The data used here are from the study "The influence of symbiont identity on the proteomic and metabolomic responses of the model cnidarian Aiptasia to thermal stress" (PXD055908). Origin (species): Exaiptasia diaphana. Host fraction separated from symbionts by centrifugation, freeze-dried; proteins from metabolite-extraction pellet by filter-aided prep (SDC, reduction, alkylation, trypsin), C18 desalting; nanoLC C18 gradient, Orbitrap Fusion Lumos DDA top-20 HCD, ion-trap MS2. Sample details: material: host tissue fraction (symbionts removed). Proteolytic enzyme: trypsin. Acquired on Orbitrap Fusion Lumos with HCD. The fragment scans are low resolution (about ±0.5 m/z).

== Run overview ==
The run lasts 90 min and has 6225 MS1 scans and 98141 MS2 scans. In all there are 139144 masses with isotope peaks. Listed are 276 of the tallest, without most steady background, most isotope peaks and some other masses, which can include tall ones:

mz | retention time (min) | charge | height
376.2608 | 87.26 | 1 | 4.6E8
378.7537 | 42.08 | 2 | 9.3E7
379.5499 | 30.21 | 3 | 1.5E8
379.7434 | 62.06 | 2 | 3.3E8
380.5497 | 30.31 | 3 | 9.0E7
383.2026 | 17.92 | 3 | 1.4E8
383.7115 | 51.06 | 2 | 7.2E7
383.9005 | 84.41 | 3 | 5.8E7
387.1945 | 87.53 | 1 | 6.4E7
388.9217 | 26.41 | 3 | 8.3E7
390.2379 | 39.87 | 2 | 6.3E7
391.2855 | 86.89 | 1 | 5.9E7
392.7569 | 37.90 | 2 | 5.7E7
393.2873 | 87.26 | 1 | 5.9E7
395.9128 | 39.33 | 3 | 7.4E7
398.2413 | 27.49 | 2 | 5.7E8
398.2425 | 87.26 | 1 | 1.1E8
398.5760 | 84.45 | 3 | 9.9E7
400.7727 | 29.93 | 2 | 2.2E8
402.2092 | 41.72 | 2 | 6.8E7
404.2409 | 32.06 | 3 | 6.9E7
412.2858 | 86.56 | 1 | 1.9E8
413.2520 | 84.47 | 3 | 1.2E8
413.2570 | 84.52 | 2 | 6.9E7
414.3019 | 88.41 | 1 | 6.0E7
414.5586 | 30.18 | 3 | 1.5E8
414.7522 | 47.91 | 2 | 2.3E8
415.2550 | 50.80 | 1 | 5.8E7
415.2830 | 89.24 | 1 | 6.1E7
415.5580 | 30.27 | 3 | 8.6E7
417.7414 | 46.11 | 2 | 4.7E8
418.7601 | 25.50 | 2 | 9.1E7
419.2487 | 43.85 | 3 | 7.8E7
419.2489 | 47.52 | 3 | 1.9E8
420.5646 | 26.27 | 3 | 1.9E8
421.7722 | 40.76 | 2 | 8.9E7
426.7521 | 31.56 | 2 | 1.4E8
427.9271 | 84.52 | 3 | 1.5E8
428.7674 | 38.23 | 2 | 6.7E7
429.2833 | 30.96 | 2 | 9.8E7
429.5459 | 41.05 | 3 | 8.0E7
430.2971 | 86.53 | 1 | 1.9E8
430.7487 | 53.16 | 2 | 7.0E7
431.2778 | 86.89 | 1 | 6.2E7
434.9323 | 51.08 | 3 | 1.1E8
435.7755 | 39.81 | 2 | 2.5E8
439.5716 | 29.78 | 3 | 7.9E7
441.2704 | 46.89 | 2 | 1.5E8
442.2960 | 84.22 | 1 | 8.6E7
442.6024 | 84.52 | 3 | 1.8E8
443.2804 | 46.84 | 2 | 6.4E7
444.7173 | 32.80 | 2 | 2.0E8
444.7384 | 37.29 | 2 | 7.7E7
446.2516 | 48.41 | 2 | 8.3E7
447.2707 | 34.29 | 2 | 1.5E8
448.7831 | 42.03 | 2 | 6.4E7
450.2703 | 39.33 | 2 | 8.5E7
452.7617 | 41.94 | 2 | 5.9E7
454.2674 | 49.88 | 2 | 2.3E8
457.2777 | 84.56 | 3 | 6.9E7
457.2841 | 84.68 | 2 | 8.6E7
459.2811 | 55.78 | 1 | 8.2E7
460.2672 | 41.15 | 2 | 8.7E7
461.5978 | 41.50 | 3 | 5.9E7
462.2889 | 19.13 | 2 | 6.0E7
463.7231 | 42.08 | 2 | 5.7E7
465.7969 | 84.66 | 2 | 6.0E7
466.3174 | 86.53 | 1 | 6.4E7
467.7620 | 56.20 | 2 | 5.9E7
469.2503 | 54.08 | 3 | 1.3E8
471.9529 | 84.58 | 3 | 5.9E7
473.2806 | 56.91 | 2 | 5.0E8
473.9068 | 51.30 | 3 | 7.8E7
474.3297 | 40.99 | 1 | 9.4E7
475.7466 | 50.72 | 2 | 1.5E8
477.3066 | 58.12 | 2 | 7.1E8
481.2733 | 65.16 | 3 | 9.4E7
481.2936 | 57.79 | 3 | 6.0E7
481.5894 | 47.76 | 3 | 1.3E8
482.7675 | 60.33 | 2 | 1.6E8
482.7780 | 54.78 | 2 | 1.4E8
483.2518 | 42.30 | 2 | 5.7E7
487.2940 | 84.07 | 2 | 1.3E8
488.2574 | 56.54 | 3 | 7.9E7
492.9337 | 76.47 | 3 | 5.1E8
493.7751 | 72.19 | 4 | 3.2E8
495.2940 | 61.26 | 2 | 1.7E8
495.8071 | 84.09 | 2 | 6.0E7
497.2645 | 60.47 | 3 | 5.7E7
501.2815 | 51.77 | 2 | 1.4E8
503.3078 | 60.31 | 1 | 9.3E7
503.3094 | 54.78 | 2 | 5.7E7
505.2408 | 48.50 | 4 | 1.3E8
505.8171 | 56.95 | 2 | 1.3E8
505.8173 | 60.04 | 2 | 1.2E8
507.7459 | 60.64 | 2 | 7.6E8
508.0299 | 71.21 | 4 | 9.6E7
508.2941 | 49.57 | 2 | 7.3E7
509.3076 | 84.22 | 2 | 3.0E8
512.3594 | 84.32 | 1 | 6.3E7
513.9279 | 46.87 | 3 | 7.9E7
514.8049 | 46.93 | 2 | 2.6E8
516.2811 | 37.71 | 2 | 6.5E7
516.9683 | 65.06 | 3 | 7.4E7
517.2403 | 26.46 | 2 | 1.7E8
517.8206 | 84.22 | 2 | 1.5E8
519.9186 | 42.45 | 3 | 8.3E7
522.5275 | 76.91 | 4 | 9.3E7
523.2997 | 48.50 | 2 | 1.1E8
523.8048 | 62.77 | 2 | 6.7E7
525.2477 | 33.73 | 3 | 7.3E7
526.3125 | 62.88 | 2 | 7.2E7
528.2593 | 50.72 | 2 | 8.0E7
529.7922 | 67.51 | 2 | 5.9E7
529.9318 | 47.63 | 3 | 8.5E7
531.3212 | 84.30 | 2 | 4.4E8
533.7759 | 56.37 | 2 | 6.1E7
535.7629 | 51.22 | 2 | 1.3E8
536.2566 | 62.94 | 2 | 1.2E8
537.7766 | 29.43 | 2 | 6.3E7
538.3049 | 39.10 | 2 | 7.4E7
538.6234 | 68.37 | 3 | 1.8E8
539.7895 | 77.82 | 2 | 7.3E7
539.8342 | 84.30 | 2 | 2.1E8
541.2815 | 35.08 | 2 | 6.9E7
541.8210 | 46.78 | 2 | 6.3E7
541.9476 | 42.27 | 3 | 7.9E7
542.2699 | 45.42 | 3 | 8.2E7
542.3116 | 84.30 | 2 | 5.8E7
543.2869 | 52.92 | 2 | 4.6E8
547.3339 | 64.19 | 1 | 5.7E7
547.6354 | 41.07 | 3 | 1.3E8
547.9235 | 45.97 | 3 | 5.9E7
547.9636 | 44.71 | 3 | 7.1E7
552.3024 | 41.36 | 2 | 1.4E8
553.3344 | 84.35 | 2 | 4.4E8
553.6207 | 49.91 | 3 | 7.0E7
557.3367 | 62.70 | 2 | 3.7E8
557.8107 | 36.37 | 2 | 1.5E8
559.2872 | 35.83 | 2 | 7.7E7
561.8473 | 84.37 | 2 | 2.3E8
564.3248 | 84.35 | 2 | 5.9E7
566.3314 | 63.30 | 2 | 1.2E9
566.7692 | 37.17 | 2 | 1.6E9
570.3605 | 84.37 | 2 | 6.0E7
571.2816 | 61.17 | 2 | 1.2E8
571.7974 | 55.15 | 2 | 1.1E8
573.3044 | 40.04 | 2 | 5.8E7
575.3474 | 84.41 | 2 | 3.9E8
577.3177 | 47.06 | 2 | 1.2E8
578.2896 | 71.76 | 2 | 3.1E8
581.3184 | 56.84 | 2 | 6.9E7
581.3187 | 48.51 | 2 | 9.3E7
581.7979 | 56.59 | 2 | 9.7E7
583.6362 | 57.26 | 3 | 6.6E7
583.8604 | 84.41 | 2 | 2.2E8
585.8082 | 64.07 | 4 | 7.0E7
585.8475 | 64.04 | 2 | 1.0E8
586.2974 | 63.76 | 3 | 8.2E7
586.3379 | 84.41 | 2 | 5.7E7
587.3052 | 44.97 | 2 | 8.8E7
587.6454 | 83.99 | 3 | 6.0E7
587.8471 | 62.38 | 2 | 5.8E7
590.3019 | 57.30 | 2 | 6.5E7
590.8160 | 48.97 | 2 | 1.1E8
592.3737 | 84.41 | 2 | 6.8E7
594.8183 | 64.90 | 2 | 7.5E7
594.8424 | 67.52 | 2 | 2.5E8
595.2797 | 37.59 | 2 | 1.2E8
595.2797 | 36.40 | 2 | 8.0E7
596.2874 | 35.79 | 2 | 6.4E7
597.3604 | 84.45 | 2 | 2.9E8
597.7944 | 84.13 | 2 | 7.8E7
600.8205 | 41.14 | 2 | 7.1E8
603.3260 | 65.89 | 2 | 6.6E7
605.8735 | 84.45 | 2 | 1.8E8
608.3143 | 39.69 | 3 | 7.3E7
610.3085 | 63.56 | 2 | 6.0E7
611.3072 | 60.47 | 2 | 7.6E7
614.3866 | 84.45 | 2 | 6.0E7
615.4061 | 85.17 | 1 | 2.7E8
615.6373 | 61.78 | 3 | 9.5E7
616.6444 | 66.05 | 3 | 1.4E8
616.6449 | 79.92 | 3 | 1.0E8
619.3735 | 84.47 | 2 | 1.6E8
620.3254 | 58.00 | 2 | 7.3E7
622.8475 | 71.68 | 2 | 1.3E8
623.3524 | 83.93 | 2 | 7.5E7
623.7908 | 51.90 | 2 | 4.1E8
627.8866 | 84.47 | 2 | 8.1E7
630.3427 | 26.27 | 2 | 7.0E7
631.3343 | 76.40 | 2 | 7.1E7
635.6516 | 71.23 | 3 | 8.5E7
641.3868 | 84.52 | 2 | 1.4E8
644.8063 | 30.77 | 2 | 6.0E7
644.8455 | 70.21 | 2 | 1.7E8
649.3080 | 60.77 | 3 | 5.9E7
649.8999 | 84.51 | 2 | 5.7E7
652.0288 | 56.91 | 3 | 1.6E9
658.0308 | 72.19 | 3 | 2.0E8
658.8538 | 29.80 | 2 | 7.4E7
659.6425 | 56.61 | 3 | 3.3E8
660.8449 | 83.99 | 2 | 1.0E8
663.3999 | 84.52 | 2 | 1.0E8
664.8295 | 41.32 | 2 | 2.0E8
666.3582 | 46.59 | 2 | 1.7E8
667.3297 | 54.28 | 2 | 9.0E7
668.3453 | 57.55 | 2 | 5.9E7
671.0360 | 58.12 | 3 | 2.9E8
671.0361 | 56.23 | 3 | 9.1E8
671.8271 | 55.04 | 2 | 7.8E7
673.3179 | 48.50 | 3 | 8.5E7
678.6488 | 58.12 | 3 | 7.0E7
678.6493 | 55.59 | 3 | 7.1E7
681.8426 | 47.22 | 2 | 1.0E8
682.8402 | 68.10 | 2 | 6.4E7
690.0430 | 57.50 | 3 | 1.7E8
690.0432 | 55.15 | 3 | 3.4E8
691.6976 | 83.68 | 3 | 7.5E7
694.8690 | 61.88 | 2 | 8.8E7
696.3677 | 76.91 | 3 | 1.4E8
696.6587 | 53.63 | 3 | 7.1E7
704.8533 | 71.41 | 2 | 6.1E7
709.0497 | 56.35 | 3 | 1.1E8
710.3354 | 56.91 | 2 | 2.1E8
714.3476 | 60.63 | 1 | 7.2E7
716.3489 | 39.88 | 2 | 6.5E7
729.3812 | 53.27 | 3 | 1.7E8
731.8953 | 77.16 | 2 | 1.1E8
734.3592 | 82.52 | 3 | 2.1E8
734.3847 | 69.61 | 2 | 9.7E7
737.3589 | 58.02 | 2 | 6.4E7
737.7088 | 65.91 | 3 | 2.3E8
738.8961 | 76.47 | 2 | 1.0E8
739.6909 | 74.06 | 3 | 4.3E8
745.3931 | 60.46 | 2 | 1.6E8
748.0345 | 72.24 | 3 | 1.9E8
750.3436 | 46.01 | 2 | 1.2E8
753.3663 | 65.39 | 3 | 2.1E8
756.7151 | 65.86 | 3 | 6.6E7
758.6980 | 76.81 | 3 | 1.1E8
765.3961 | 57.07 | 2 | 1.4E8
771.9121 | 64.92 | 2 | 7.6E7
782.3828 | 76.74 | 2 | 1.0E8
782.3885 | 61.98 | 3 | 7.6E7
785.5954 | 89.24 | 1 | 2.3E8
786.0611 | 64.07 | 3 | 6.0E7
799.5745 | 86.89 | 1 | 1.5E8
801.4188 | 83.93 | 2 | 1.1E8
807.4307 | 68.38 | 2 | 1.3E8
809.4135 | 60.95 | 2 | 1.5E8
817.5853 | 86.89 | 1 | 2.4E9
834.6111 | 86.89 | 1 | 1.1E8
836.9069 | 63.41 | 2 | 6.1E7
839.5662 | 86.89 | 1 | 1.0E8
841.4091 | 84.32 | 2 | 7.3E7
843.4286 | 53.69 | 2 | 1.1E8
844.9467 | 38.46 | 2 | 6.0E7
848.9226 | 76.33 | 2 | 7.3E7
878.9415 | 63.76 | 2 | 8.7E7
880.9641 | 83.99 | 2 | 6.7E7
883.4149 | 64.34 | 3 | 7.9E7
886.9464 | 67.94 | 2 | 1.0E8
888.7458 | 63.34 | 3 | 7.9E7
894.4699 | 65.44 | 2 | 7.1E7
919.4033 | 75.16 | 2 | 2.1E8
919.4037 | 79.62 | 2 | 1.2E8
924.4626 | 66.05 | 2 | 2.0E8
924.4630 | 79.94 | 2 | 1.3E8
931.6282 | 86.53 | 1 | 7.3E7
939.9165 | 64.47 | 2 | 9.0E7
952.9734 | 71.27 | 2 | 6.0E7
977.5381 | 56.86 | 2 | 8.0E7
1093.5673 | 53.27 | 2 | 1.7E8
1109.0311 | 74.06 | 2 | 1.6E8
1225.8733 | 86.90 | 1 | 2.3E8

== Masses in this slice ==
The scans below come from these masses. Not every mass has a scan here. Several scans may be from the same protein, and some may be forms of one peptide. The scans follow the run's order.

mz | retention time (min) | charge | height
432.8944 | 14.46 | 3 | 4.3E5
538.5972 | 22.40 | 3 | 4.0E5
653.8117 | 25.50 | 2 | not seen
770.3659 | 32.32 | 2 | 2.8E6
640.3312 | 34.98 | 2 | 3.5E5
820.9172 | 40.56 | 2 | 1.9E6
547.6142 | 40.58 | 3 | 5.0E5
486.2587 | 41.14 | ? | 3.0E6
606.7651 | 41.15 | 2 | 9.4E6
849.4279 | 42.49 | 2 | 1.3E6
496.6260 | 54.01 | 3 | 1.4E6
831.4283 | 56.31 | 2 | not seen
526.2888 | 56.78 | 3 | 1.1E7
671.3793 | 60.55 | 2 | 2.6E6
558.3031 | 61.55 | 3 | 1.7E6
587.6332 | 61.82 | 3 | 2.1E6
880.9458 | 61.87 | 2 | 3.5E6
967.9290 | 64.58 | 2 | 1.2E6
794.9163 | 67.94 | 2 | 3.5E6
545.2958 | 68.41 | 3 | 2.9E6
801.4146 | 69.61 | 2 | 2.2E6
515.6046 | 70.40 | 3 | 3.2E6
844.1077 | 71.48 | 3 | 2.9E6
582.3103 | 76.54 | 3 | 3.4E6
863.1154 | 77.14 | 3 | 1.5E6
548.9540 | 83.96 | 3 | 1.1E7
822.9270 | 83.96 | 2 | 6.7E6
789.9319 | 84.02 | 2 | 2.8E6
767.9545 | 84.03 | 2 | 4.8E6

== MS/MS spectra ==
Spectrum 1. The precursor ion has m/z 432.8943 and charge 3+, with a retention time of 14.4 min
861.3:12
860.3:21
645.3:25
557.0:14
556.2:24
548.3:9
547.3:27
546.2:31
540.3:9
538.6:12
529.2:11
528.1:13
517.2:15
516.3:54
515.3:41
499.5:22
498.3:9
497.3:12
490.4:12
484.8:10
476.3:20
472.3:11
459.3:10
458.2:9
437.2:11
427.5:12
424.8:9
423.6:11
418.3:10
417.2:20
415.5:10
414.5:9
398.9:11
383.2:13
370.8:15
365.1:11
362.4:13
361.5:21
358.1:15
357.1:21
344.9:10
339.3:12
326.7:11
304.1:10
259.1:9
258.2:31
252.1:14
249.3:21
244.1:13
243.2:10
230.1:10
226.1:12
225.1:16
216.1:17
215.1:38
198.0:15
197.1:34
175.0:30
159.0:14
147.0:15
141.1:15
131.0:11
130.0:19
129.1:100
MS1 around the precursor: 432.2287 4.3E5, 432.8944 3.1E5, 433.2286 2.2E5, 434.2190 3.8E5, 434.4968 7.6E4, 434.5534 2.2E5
Best candidate: GKGGHSQVELER
Assignment confidence: 0.99
Explained peaks:
175.0 → y1
215.1 → a3
225.1 → b3-H2O
243.2 → b3
304.1 → y2
326.7 → b7²⁺
417.2 → y3
437.2 → b5
497.3 → b10²⁺
499.5 → y8²⁺
528.1 → y9²⁺ or y4-H2O
546.2 → y4
556.2 → y10²⁺
645.3 → y5
860.3 → y7
861.3 → y7 M+1

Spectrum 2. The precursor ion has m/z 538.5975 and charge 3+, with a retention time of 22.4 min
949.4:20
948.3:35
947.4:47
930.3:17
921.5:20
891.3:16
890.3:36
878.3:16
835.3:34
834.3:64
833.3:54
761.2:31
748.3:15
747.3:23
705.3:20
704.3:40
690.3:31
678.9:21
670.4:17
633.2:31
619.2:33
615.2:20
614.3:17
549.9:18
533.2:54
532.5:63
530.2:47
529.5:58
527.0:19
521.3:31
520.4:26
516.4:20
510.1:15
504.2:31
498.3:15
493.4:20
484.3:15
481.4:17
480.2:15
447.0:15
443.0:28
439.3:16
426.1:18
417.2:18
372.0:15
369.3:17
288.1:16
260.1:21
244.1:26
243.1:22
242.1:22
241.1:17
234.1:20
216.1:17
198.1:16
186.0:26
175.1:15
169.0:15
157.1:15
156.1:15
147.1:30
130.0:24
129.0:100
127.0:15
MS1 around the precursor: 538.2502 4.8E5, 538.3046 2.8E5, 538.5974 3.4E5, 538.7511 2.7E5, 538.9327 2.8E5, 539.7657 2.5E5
Best candidate: QEEELTHKSDELR
Assignment confidence: 0.99
Explained peaks:
175.1 → y1
241.1 → b2-NH3
288.1 → y2
417.2 → y3
443.0 → y7²⁺ or b11³⁺
493.4 → y8²⁺
498.3 → b8²⁺ or b4-H2O
549.9 → y9²⁺
614.3 → y10²⁺
619.2 → y5
678.9 → y11²⁺
747.3 → y6

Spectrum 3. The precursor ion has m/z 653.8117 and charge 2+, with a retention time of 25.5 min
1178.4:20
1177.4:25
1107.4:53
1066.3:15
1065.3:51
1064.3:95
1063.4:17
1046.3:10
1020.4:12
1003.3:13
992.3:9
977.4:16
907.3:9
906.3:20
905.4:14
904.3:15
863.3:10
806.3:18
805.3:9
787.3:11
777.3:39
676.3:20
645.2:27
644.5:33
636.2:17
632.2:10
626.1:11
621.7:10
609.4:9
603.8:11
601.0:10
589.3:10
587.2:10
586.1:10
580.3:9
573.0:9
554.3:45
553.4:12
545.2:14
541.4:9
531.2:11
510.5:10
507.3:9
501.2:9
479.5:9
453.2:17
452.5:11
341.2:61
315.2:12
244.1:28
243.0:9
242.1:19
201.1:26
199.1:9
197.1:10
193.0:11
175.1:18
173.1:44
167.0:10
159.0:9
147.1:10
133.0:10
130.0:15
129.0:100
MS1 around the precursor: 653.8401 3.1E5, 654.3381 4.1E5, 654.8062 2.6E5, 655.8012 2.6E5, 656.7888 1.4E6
Best candidate: DQAE(+57.02)SSTEAIAK
Assignment confidence: 0.90
Explained peaks:
129.0 → y1-H2O
147.1 → y1
201.1 → y2-NH3
244.1 → b2
315.2 → b3
501.2 → b4
531.2 → y5
632.2 → y6
644.5 → prec-H2O²⁺
806.3 → y8
992.3 → y9
1063.4 → y10

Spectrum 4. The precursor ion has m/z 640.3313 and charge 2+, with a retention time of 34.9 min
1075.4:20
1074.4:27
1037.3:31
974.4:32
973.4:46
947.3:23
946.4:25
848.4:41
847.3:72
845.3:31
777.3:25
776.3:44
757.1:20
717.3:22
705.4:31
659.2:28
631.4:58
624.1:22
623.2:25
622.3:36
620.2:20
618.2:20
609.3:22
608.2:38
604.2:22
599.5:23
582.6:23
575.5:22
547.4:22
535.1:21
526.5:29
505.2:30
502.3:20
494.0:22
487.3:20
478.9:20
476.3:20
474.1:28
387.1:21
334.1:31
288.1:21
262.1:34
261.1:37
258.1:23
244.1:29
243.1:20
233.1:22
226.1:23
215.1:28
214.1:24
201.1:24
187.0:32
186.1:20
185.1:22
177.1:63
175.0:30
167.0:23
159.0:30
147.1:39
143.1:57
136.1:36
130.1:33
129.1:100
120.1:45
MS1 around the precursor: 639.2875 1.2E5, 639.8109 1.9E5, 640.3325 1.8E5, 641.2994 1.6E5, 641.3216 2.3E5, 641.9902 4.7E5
Best candidate: EGFVAASIKDDK
Assignment confidence: 0.98
Explained peaks:
120.1 → immonium F
129.1 → y1-H2O
147.1 → y1
159.0 → a2
187.0 → b2
244.1 → y2-H2O
334.1 → b3
476.3 → a5
505.2 → y4
547.4 → y10²⁺
618.2 → y5
631.4 → prec-H2O²⁺
705.4 → y6
776.3 → y7
777.3 → y7 M+1
847.3 → y8
848.4 → y8 M+1
946.4 → y9

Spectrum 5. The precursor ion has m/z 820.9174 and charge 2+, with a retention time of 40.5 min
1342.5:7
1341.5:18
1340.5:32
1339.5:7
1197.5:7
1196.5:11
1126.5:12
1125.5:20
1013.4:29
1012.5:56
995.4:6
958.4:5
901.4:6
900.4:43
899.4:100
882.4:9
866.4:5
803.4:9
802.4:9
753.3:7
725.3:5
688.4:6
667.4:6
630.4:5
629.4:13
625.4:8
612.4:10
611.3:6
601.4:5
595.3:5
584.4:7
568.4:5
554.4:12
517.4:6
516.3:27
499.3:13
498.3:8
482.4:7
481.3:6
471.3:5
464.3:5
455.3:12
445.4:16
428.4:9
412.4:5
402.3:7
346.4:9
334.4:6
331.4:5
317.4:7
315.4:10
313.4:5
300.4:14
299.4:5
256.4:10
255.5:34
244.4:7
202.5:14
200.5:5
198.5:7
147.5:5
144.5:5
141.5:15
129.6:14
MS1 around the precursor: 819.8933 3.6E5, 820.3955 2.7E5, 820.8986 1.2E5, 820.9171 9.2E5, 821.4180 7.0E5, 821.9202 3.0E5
Best candidate: NSDQAILPNNEVAQK
Assignment confidence: 0.99
Explained peaks:
346.4 → y3
428.4 → y4-NH3 or b4-NH3
445.4 → y4
499.3 → b5-NH3
516.3 → b5
517.4 → b5 M+1
554.4 → y10-H2O²⁺
601.4 → a6
611.3 → b6-H2O
612.4 → b6-NH3
629.4 → b6
630.4 → b6 M+1
688.4 → y6
725.3 → b7-NH3
802.4 → y7
882.4 → y8-NH3
899.4 → y8
900.4 → y8 M+1
995.4 → y9-NH3
1012.5 → y9
1013.4 → y9 M+1
1125.5 → y10
1126.5 → y10 M+1
1196.5 → b11 or y11

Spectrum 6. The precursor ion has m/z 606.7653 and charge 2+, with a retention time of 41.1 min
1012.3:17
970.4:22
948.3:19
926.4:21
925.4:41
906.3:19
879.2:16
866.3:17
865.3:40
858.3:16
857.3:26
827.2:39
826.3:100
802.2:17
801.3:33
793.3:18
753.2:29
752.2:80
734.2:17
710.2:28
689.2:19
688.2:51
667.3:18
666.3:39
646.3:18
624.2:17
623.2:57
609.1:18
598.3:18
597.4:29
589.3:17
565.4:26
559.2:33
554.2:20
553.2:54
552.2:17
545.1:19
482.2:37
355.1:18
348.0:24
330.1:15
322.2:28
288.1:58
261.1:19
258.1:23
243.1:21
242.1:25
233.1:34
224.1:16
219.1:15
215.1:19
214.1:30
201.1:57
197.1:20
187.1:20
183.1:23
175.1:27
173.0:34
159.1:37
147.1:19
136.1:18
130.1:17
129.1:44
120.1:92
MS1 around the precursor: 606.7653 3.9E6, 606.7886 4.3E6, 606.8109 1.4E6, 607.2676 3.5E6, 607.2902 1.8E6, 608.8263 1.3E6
Best candidate: EAFLEADDM(+15.99)R
Assignment confidence: 0.99
Explained peaks:
120.1 → immonium F
173.0 → a2
175.1 → y1
183.1 → b2-H2O
201.1 → b2
322.2 → y2
330.1 → b3-H2O
348.0 → b3
552.2 → y4
623.2 → y5
624.2 → y5 M+1
734.2 → y6-H2O
752.2 → y6
753.2 → y6 M+1
865.3 → y7
866.3 → y7 M+1
1012.3 → y8

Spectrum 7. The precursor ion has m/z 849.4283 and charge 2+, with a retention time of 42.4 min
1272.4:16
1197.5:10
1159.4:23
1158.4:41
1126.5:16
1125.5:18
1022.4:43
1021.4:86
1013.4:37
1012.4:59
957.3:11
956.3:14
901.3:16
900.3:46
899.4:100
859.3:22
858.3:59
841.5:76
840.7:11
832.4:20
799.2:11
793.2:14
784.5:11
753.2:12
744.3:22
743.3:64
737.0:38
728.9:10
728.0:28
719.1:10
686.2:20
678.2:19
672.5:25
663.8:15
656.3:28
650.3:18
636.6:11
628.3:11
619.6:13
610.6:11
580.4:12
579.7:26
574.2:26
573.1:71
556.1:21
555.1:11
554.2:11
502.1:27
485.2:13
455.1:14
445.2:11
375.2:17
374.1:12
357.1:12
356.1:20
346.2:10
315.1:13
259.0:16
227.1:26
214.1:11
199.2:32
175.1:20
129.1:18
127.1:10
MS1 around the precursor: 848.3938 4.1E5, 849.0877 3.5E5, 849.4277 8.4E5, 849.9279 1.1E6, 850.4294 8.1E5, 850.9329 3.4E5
Against scan 5, the neutral mass is about 57.02 Da heavier. Recurring here: that scan's y3, y4, y8, y9 and y10. Shifted by that mass: that scan's b5 to 573.1, b6 to 686.2.
Best candidate: (+57.02)-NSDQAILPNNEVAQK
Assignment confidence: 0.65
Lower-ranked matches: none of these, 0.35
Explained peaks:
259.0 → b2
346.2 → y3
356.1 → b3-H2O
374.1 → b3
445.2 → y4
485.2 → b4-NH3
502.1 → b4
556.1 → b5-NH3
573.1 → b5
686.2 → b6
799.2 → b7
899.4 → y8
900.3 → y8 M+1
1012.4 → y9
1013.4 → y9 M+1
1125.5 → y10
1126.5 → y10 M+1

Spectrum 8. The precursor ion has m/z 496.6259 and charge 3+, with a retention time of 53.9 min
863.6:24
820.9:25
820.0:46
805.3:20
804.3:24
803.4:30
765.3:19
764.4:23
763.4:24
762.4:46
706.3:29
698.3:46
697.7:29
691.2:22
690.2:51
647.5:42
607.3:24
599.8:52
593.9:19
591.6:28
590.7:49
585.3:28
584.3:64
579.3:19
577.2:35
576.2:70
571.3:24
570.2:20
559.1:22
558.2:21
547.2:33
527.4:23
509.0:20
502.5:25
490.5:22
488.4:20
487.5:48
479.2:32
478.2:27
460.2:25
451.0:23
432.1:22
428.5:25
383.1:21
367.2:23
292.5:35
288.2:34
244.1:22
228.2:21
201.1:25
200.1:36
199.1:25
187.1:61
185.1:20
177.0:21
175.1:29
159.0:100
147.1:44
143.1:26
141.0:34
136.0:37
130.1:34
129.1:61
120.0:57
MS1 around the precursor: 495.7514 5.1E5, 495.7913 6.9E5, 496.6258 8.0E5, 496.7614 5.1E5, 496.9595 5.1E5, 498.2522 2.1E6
Best candidate: QRYELLTPGVIAK
Assignment confidence: 0.99
Explained peaks:
129.1 → y1-H2O
136.0 → immonium Y
143.1 → b2²⁺
147.1 → y1
200.1 → y2-H2O
244.1 → y5²⁺
292.5 → y6²⁺
579.3 → b10²⁺
584.3 → y6
585.3 → y6 M+1
690.2 → b5
691.2 → b5 M+1
803.4 → b6

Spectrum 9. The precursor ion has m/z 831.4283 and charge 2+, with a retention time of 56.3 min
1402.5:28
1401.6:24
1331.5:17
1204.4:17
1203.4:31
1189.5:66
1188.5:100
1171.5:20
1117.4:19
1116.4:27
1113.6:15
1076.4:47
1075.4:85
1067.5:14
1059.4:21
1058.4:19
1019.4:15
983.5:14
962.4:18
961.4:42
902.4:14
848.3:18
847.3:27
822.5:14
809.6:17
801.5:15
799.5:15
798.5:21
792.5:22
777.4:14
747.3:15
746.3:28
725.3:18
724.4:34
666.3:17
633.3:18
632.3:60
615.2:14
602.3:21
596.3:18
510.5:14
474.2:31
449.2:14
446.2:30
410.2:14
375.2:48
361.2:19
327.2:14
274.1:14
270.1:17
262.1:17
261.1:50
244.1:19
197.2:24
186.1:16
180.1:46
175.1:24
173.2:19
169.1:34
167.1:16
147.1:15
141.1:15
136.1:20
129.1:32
Best candidate: LM(+15.99)NVLNNTNPNFVR
Assignment confidence: 0.99
Explained peaks:
175.1 → y1
261.1 → b2
274.1 → y2
375.2 → b3
446.2 → a4
474.2 → b4
615.2 → y5-NH3
632.3 → y5
633.3 → y5 M+1
746.3 → y6
747.3 → y6 M+1
822.5 → prec-H2O²⁺
847.3 → y7
848.3 → y7 M+1
961.4 → y8
962.4 → y8 M+1
1058.4 → y9-NH3
1075.4 → y9
1076.4 → y9 M+1
1171.5 → y10-NH3
1188.5 → y10
1189.5 → y10 M+1
1401.6 → y12

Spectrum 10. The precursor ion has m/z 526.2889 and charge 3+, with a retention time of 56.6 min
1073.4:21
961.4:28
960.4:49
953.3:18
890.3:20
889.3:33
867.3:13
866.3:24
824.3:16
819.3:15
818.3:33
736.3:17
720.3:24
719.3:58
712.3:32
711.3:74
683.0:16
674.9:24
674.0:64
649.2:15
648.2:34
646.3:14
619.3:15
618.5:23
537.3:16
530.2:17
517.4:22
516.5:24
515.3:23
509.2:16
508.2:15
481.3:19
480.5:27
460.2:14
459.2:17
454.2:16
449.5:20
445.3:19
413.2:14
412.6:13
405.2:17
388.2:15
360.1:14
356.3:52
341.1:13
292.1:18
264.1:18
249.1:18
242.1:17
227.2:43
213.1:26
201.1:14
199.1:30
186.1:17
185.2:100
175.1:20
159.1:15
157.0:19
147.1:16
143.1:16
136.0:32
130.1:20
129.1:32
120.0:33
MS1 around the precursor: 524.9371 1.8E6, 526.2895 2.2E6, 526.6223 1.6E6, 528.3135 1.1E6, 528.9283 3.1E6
Best candidate: VIQYLAAVAGHSYGK
Assignment confidence: 0.99
Explained peaks:
129.1 → y1-H2O
136.0 → immonium Y
147.1 → y1
185.2 → a2
213.1 → b2
341.1 → b3
360.1 → y7²⁺
445.3 → y9²⁺
454.2 → y4
537.3 → y11²⁺
648.2 → y6
649.2 → y6 M+1
683.0 → y13²⁺
719.3 → y7
720.3 → y7 M+1
818.3 → y8
819.3 → y8 M+1
889.3 → y9
890.3 → y9 M+1
960.4 → y10
961.4 → y10 M+1
1073.4 → y11

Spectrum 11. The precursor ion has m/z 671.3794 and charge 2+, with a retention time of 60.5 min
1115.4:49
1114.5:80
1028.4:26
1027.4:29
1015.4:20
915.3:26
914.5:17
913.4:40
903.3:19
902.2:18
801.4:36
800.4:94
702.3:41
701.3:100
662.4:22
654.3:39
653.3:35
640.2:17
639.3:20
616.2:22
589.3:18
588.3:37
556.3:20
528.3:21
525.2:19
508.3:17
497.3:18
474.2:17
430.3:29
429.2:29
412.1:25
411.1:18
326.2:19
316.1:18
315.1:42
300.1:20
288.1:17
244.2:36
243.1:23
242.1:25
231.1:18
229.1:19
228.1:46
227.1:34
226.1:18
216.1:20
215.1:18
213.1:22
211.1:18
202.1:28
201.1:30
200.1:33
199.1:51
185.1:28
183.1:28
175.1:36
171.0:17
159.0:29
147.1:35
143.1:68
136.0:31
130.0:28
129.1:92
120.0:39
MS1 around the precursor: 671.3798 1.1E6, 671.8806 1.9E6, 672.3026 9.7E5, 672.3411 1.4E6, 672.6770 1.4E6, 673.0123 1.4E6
Best candidate: INSNLVLD(+57.02)QLR
Assignment confidence: 0.70
Lower-ranked matches: none of these, 0.30
Explained peaks:
175.1 → y1
211.1 → b2-NH3
228.1 → b2
288.1 → y2
315.1 → b3
411.1 → b4-H2O
412.1 → b4-NH3
429.2 → b4
525.2 → b5-NH3
588.3 → y4
589.3 → y4 M+1
662.4 → prec-H2O²⁺
701.3 → y5
702.3 → y5 M+1
800.4 → y6
801.4 → y6 M+1
913.4 → y7
914.5 → y7 M+1
1027.4 → y8
1114.5 → y9
1115.4 → y9 M+1

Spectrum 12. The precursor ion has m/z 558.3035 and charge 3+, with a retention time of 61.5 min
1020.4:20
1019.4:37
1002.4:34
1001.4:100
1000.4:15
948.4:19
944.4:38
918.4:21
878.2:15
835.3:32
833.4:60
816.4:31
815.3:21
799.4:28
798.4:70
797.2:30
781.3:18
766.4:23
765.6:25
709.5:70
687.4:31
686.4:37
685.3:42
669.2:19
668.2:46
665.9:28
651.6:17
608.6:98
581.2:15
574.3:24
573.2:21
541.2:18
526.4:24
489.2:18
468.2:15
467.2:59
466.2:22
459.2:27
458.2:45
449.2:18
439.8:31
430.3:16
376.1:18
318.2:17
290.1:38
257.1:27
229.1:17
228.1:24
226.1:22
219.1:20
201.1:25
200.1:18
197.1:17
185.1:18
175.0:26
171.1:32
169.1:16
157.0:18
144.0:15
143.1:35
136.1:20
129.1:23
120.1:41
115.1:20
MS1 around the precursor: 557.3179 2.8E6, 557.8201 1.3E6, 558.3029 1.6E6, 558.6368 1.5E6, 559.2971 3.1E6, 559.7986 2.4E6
Best candidate: AAISDPVALAEWSSKK
Assignment confidence: 0.99
Explained peaks:
115.1 → a2
143.1 → b2
228.1 → a3
257.1 → y2-H2O
318.2 → y5²⁺
449.2 → y4
458.2 → b5
608.6 → y11²⁺
665.9 → y12²⁺
709.5 → y13²⁺
835.3 → y7
948.4 → y8
1019.4 → y9
1020.4 → y9 M+1

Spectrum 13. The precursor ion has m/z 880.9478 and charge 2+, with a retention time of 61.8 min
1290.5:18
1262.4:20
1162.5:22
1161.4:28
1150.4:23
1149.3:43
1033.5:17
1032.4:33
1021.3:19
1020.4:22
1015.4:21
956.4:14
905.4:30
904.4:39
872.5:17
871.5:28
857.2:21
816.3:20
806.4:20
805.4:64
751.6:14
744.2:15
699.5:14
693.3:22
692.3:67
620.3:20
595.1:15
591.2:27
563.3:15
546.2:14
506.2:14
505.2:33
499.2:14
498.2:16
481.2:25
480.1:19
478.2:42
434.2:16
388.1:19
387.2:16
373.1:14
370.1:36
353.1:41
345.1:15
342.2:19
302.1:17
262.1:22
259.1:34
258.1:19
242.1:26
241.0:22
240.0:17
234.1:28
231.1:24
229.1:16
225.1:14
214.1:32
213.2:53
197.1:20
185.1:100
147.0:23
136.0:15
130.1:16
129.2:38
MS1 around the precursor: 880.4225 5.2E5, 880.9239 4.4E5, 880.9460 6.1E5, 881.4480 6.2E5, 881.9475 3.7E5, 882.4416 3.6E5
Best candidate: IVEEEEQVITLSEDK
Assignment confidence: 0.99
Explained peaks:
147.0 → y1
185.1 → a2
213.2 → b2
262.1 → y2
342.2 → b3
373.1 → y3-H2O
478.2 → y4
591.2 → y5
692.3 → y6
693.3 → y6 M+1
805.4 → y7
806.4 → y7 M+1
857.2 → b7
904.4 → y8
956.4 → b8
1032.4 → y9
1033.5 → y9 M+1
1161.4 → y10
1162.5 → y10 M+1
1290.5 → y11

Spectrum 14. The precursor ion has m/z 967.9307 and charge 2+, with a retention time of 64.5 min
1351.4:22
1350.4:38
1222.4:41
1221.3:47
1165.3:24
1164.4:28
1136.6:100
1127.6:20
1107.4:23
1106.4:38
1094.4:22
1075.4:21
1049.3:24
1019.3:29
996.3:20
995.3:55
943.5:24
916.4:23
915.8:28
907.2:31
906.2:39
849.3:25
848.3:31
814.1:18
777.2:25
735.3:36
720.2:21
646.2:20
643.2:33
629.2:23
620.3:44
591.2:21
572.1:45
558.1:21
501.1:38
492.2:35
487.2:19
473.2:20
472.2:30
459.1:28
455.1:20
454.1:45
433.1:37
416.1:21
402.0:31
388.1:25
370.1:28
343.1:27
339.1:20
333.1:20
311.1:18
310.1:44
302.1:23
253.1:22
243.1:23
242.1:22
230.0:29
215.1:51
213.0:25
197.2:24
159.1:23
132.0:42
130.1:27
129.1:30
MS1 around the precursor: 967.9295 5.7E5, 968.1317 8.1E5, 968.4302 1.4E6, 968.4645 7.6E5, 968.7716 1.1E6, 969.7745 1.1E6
Best candidate: EINDLEDSLE(+57.02)EEESAR
Assignment confidence: 0.25
Lower-ranked matches: EINDLEDSLEE(+57.02)EESAR, 0.25; EINDLED(+57.02)SLEEEESAR, 0.05; EINDLE(+57.02)DSLEEEESAR, 0.05; none of these, 0.40
Same sequence; the site is what is uncertain.
Explained peaks for the leading candidate:
215.1 → a2
243.1 → b2
333.1 → y3
339.1 → b3-H2O
454.1 → b4-H2O
472.2 → b4
591.2 → y5
720.2 → y6
906.2 → y7
916.4 → b8
1019.3 → y8
1106.4 → y9
1107.4 → y9 M+1
1221.3 → y10
1222.4 → y10 M+1
1350.4 → y11
1351.4 → y11 M+1

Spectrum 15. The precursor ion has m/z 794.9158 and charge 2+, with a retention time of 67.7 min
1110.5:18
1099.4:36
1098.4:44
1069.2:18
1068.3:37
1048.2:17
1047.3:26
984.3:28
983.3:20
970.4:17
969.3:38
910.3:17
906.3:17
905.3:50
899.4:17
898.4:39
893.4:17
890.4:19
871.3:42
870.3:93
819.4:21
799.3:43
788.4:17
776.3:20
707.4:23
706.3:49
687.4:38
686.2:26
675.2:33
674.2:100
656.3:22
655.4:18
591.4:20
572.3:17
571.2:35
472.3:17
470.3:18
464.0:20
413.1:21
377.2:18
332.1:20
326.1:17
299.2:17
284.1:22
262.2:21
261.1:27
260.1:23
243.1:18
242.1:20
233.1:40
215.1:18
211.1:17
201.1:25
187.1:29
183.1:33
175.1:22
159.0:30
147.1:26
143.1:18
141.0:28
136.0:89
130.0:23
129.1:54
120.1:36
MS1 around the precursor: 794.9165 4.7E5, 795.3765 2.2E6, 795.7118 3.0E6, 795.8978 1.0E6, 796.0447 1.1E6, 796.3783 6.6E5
Best candidate: FLSNGSIPVPSIDDK
Assignment confidence: 0.99
Explained peaks:
129.1 → y1-H2O
147.1 → y1
233.1 → a2
261.1 → b2
377.2 → y3
674.2 → y6
675.2 → y6 M+1
870.3 → y8
871.3 → y8 M+1
983.3 → y9
1110.5 → y11-NH3

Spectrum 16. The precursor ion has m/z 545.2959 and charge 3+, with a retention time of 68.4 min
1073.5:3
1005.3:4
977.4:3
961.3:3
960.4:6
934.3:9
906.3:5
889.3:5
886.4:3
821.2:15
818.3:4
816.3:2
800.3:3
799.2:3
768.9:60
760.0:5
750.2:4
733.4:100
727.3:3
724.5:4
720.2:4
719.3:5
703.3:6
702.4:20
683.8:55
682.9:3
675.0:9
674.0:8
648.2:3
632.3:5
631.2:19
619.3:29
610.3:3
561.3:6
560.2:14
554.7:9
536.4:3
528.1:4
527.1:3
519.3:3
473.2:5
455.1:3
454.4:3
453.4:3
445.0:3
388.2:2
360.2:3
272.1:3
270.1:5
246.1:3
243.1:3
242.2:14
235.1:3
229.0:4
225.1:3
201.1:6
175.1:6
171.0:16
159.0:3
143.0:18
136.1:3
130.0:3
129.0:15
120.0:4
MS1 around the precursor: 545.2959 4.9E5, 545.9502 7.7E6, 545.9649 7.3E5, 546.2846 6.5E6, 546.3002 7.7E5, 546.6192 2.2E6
Relative to scan 10, the neutral mass is about 57.02 Da heavier. Shared peaks include that scan's y6, y7, y7²⁺, y8, y9, y10, y11 and y13²⁺. Shifted by that mass: scan 10's b2 to 270.1.
Best candidate: (+57.02)-VIQYLAAVAGHSYGK
Assignment confidence: 0.70
Lower-ranked matches: none of these, 0.30
Explained peaks:
129.0 → a1 or y1-H2O
136.1 → immonium Y
242.2 → a2
270.1 → b2
360.2 → y7²⁺
619.3 → y12²⁺
631.2 → y6-NH3
632.3 → y6-NH3 M+1
648.2 → y6
674.0 → y13-H2O²⁺
682.9 → y13²⁺
719.3 → y7
816.3 → b7
818.3 → y8
889.3 → y9
960.4 → y10
961.3 → y10 M+1
1073.5 → y11

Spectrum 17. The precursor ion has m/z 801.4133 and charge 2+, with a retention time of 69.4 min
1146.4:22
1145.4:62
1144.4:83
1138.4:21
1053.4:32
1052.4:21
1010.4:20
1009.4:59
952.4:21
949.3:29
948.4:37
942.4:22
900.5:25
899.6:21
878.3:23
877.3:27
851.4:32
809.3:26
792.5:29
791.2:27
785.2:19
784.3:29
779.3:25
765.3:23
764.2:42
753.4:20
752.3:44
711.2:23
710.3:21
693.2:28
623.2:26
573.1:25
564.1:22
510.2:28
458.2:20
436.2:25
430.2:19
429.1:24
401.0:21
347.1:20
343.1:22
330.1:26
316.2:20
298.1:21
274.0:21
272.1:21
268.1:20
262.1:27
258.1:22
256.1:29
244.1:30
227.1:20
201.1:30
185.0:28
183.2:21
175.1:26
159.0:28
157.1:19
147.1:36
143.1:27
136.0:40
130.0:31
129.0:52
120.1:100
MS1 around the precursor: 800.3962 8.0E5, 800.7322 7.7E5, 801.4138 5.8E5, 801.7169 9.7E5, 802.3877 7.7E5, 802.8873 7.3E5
Best candidate: AAISDPVALAE(+57.02)WSSK
Assignment confidence: 0.35
Lower-ranked matches: none of these, 0.65
Explained peaks:
129.0 → y1-H2O
143.1 → b2
147.1 → y1
159.0 → immonium W
256.1 → b3
343.1 → b4
458.2 → b5
693.2 → y5
764.2 → y6
765.3 → y6 M+1
792.5 → prec-H2O²⁺
877.3 → y7
948.4 → y8
1144.4 → y10
1145.4 → y10 M+1

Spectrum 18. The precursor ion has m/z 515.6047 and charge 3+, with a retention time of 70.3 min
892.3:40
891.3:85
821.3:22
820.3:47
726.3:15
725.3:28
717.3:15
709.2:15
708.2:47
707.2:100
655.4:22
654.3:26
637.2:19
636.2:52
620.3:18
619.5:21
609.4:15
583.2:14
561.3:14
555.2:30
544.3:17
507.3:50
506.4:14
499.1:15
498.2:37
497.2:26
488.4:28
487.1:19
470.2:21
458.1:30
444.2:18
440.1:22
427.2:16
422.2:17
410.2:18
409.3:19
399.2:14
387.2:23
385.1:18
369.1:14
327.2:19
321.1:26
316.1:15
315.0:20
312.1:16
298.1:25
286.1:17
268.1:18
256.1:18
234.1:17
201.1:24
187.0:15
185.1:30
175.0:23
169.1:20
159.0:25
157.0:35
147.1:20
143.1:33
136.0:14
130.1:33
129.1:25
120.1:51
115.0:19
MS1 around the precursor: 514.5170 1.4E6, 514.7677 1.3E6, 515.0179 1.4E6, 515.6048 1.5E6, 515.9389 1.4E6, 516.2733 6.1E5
Relative to scan 12, this peptide measures about 128.10 Da lighter. The peaks in common include that scan's b2 and b5. Shifted by that mass, divided by the ion's charge: that scan's y4 to 321.1 (y3 here), y7 to 707.2 (y6 here), y8 to 820.3 (y7 here), y9 to 891.3 (y8 here), y11²⁺ to 544.3 (y10²⁺ here).
Best candidate: AAISDPVALAEWSSK
Assignment confidence: 0.99
Explained peaks:
115.0 → a2
143.1 → b2
147.1 → y1
159.0 → immonium W
234.1 → y2
256.1 → b3
321.1 → y3
440.1 → b5-H2O
458.1 → b5
507.3 → y4
544.3 → y10²⁺
555.2 → b6
636.2 → y5
637.2 → y5 M+1
654.3 → b7
707.2 → y6
708.2 → y6 M+1
725.3 → b8
726.3 → b8 M+1
820.3 → y7
821.3 → y7 M+1
891.3 → y8
892.3 → y8 M+1

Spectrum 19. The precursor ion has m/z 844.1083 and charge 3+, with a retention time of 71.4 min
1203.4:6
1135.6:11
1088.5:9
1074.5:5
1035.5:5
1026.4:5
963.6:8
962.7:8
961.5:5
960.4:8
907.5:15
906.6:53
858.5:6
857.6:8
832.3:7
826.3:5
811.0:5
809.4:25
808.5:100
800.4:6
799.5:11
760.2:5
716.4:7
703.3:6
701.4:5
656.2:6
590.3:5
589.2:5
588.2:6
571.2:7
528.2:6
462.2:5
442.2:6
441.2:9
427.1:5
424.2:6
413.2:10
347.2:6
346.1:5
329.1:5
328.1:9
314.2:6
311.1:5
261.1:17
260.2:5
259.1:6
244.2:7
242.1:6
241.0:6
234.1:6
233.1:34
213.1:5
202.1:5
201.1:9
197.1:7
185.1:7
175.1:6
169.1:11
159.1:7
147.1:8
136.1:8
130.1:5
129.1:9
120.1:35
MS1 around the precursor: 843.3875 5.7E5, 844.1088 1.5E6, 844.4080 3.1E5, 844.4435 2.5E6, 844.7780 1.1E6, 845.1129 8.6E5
Best candidate: FLSNGSIPVPSIDDKQELQDSIK
Assignment confidence: 0.99
Explained peaks:
120.1 → immonium F
129.1 → y1-H2O
147.1 → y1
233.1 → a2
261.1 → b2
347.2 → y3
588.2 → b6-H2O
590.3 → y5
701.4 → b7-H2O
703.3 → y6
716.4 → y12²⁺
799.5 → y14-H2O²⁺ or b8-NH3
808.5 → y14²⁺
832.3 → y7
857.6 → y15²⁺
906.6 → y16²⁺
960.4 → y8
961.5 → y8 M+1
1088.5 → y9
1135.6 → y21²⁺
1203.4 → y10

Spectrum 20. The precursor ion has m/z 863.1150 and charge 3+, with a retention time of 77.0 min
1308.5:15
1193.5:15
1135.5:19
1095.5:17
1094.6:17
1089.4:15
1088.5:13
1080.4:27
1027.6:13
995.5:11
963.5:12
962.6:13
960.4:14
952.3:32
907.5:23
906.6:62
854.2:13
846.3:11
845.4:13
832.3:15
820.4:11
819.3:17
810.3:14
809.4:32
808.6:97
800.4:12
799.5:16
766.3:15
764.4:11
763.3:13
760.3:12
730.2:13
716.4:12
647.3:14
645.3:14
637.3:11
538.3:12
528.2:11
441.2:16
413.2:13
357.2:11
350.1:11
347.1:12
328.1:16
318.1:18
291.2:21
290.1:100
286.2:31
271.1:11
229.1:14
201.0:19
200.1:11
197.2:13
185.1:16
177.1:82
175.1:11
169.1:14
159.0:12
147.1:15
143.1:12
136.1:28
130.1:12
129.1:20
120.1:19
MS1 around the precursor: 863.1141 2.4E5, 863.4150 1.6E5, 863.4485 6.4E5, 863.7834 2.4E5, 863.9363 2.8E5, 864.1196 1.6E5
Against scan 19, this peptide measures about 57.02 Da heavier. Shared peaks include that scan's y3, y7, y8, y9, y12²⁺, y14²⁺, y16²⁺ and y21²⁺. Shifted by that mass: scan 19's b2 to 318.1.
Best candidate: (+57.02)-FLSNGSIPVPSIDDKQELQDSIK
Assignment confidence: 0.70
Lower-ranked matches: none of these, 0.30
Explained peaks:
120.1 → immonium F
129.1 → y1-H2O
147.1 → y1
177.1 → a1
290.1 → a2
318.1 → b2
347.1 → y3
645.3 → b6-H2O
716.4 → y12²⁺
760.3 → y13²⁺
808.6 → y14²⁺
832.3 → y7
906.6 → y16²⁺
960.4 → y8
1088.5 → y9
1135.5 → y21²⁺

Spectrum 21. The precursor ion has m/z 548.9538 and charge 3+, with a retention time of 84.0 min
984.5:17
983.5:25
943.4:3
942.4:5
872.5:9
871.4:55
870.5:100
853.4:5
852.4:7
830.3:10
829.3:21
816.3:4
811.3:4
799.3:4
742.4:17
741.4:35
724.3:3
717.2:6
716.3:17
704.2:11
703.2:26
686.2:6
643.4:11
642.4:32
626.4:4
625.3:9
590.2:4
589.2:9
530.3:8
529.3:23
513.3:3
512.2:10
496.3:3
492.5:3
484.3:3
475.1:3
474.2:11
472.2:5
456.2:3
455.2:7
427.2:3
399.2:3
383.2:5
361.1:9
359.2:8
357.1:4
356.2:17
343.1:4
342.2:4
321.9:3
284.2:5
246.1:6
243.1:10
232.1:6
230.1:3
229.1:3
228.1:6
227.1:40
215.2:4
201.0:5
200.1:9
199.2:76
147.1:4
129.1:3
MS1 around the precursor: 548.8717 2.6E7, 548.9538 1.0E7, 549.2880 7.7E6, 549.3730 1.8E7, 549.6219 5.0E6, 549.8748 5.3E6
Best candidate: KTELEDLLNDLEGR
Assignment confidence: 0.99
Explained peaks:
232.1 → y2
342.2 → b3-NH3
359.2 → b3
361.1 → y3
455.2 → b4-NH3
472.2 → b4
474.2 → y4
475.1 → y4 M+1
589.2 → y5
590.2 → y5 M+1
686.2 → y6-NH3
703.2 → y6
704.2 → y6 M+1
716.3 → b6
717.2 → b6 M+1
799.3 → y7-NH3
816.3 → y7
829.3 → b7
830.3 → b7 M+1
942.4 → b8
943.4 → b8 M+1

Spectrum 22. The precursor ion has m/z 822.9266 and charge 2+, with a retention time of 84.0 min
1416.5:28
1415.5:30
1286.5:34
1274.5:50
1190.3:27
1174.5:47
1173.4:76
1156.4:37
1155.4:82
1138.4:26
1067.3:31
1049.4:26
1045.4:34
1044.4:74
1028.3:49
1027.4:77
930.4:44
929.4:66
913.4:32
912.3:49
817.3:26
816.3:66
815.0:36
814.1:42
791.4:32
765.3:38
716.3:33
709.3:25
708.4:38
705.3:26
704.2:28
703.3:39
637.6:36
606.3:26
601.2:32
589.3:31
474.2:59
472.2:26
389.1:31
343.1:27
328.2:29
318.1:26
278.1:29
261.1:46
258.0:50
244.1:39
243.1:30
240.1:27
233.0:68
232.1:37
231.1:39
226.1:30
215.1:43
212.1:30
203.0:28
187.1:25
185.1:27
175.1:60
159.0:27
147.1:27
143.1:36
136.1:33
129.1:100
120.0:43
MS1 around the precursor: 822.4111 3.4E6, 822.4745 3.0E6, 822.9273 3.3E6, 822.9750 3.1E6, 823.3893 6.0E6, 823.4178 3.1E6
Same neutral mass as scan 21, at another charge and at about the same time. The peaks in common include that scan's b4, b6, y4, y5, y6 and y7.
Best candidate: KTELEDLLNDLEGR
Assignment confidence: 0.99
Explained peaks:
175.1 → y1
212.1 → b2-H2O
343.1 → y3-H2O
472.2 → b4
474.2 → y4
589.3 → y5
601.2 → b5
703.3 → y6
708.4 → y12²⁺
716.3 → b6
814.1 → prec-H2O²⁺
816.3 → y7
817.3 → y7 M+1
929.4 → y8
930.4 → y8 M+1
1044.4 → y9
1045.4 → y9 M+1
1173.4 → y10
1174.5 → y10 M+1
1286.5 → y11
1415.5 → y12
1416.5 → y12 M+1

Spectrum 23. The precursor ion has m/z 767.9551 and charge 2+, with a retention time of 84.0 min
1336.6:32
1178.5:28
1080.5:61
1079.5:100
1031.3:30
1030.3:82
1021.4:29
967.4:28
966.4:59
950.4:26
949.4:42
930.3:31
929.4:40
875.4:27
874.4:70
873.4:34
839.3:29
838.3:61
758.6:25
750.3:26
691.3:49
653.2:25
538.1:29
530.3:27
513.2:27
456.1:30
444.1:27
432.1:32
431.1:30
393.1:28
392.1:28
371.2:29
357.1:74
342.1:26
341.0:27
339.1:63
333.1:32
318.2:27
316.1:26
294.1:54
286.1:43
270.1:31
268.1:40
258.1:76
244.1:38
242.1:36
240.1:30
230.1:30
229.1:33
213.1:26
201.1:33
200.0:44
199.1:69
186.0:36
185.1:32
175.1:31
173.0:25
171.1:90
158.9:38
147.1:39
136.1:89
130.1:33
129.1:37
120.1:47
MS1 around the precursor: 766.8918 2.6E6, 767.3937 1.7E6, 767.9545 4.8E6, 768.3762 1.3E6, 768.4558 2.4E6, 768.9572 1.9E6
Best candidate: VVSAVLQFGQLVFK
Assignment confidence: 0.99
Explained peaks:
120.1 → immonium F
129.1 → y1-H2O
147.1 → y1
171.1 → a2
199.1 → b2
258.1 → a3
268.1 → b3-H2O
286.1 → b3
294.1 → y2
339.1 → b4-H2O
357.1 → b4
393.1 → y3
456.1 → b5
691.3 → y6
838.3 → y7
839.3 → y7 M+1
966.4 → y8
967.4 → y8 M+1
1079.5 → y9
1080.5 → y9 M+1
1178.5 → y10
1336.6 → y12

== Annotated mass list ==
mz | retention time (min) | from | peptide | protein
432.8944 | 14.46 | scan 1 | GKGGHSQVELER | Uncharacterized protein (A0A913XA20)
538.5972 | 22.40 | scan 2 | QEEELTHKSDELR | Uncharacterized protein (A0A913XA20)
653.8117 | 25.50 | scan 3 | DQAE(+57.02)SSTEAIAK | Uncharacterized protein (A0A913XA20)
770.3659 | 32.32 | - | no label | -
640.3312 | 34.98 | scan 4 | EGFVAASIKDDK | Uncharacterized protein (A0A913XA20)
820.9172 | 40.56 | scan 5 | NSDQAILPNNEVAQK | Uncharacterized protein (A0A913XA20)
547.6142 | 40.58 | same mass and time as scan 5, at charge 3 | NSDQAILPNNEVAQK | Uncharacterized protein (A0A913XA20)
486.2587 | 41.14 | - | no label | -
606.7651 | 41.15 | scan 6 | EAFLEADDM(+15.99)R | Uncharacterized protein (A0A913XA20)
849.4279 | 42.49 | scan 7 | (+57.02)-NSDQAILPNNEVAQK (uncertain) | Uncharacterized protein (A0A913XA20), if the peptide is right
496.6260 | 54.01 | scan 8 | QRYELLTPGVIAK | Uncharacterized protein (A0A913XA20)
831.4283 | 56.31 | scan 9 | LM(+15.99)NVLNNTNPNFVR | Uncharacterized protein (A0A913XA20)
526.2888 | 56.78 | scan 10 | VIQYLAAVAGHSYGK | Uncharacterized protein (A0A913XA20)
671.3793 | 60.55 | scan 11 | INSNLVLD(+57.02)QLR (uncertain) | Uncharacterized protein (A0A913XA20), if the peptide is right
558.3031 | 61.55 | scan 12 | AAISDPVALAEWSSKK | Uncharacterized protein (A0A913XA20)
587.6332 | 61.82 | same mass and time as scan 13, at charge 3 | IVEEEEQVITLSEDK | Uncharacterized protein (A0A913XA20)
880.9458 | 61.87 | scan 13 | IVEEEEQVITLSEDK | Uncharacterized protein (A0A913XA20)
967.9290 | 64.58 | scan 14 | EINDLEDSLE(+57.02)EEESAR (only a guess) | Uncharacterized protein (A0A913XA20), if the peptide is right
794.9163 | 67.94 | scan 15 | FLSNGSIPVPSIDDK | Uncharacterized protein (A0A913XA20)
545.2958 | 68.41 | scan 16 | (+57.02)-VIQYLAAVAGHSYGK (uncertain) | Uncharacterized protein (A0A913XA20), if the peptide is right
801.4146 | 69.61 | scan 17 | AAISDPVALAE(+57.02)WSSK (only a guess) | Uncharacterized protein (A0A913XA20), if the peptide is right
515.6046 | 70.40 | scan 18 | AAISDPVALAEWSSK | Uncharacterized protein (A0A913XA20)
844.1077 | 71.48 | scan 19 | FLSNGSIPVPSIDDKQELQDSIK | Uncharacterized protein (A0A913XA20)
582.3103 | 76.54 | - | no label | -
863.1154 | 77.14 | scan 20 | (+57.02)-FLSNGSIPVPSIDDKQELQDSIK (uncertain) | Uncharacterized protein (A0A913XA20), if the peptide is right
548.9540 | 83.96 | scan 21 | KTELEDLLNDLEGR | Uncharacterized protein (A0A913XA20)
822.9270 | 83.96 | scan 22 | KTELEDLLNDLEGR | Uncharacterized protein (A0A913XA20)
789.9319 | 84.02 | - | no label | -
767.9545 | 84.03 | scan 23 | VVSAVLQFGQLVFK | Uncharacterized protein (A0A913XA20)

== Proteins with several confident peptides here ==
- Scans 1, 2, 3, 4, 5, 6, 8, 9, 10, 12, 13, 15, 18, 19, 21, 22 and 23: 16 peptides of Uncharacterized protein (A0A913XA20). These scans cover residues 13-28, 37-48, 184-198, 209-220, 313-335, 353-366, 370-384, 419-430, 660-673, 722-734, 846-858, 897-906 and 913-941 of its 1966 residues. Scans 7, 11, 14, 16, 17 and 20 may belong here too.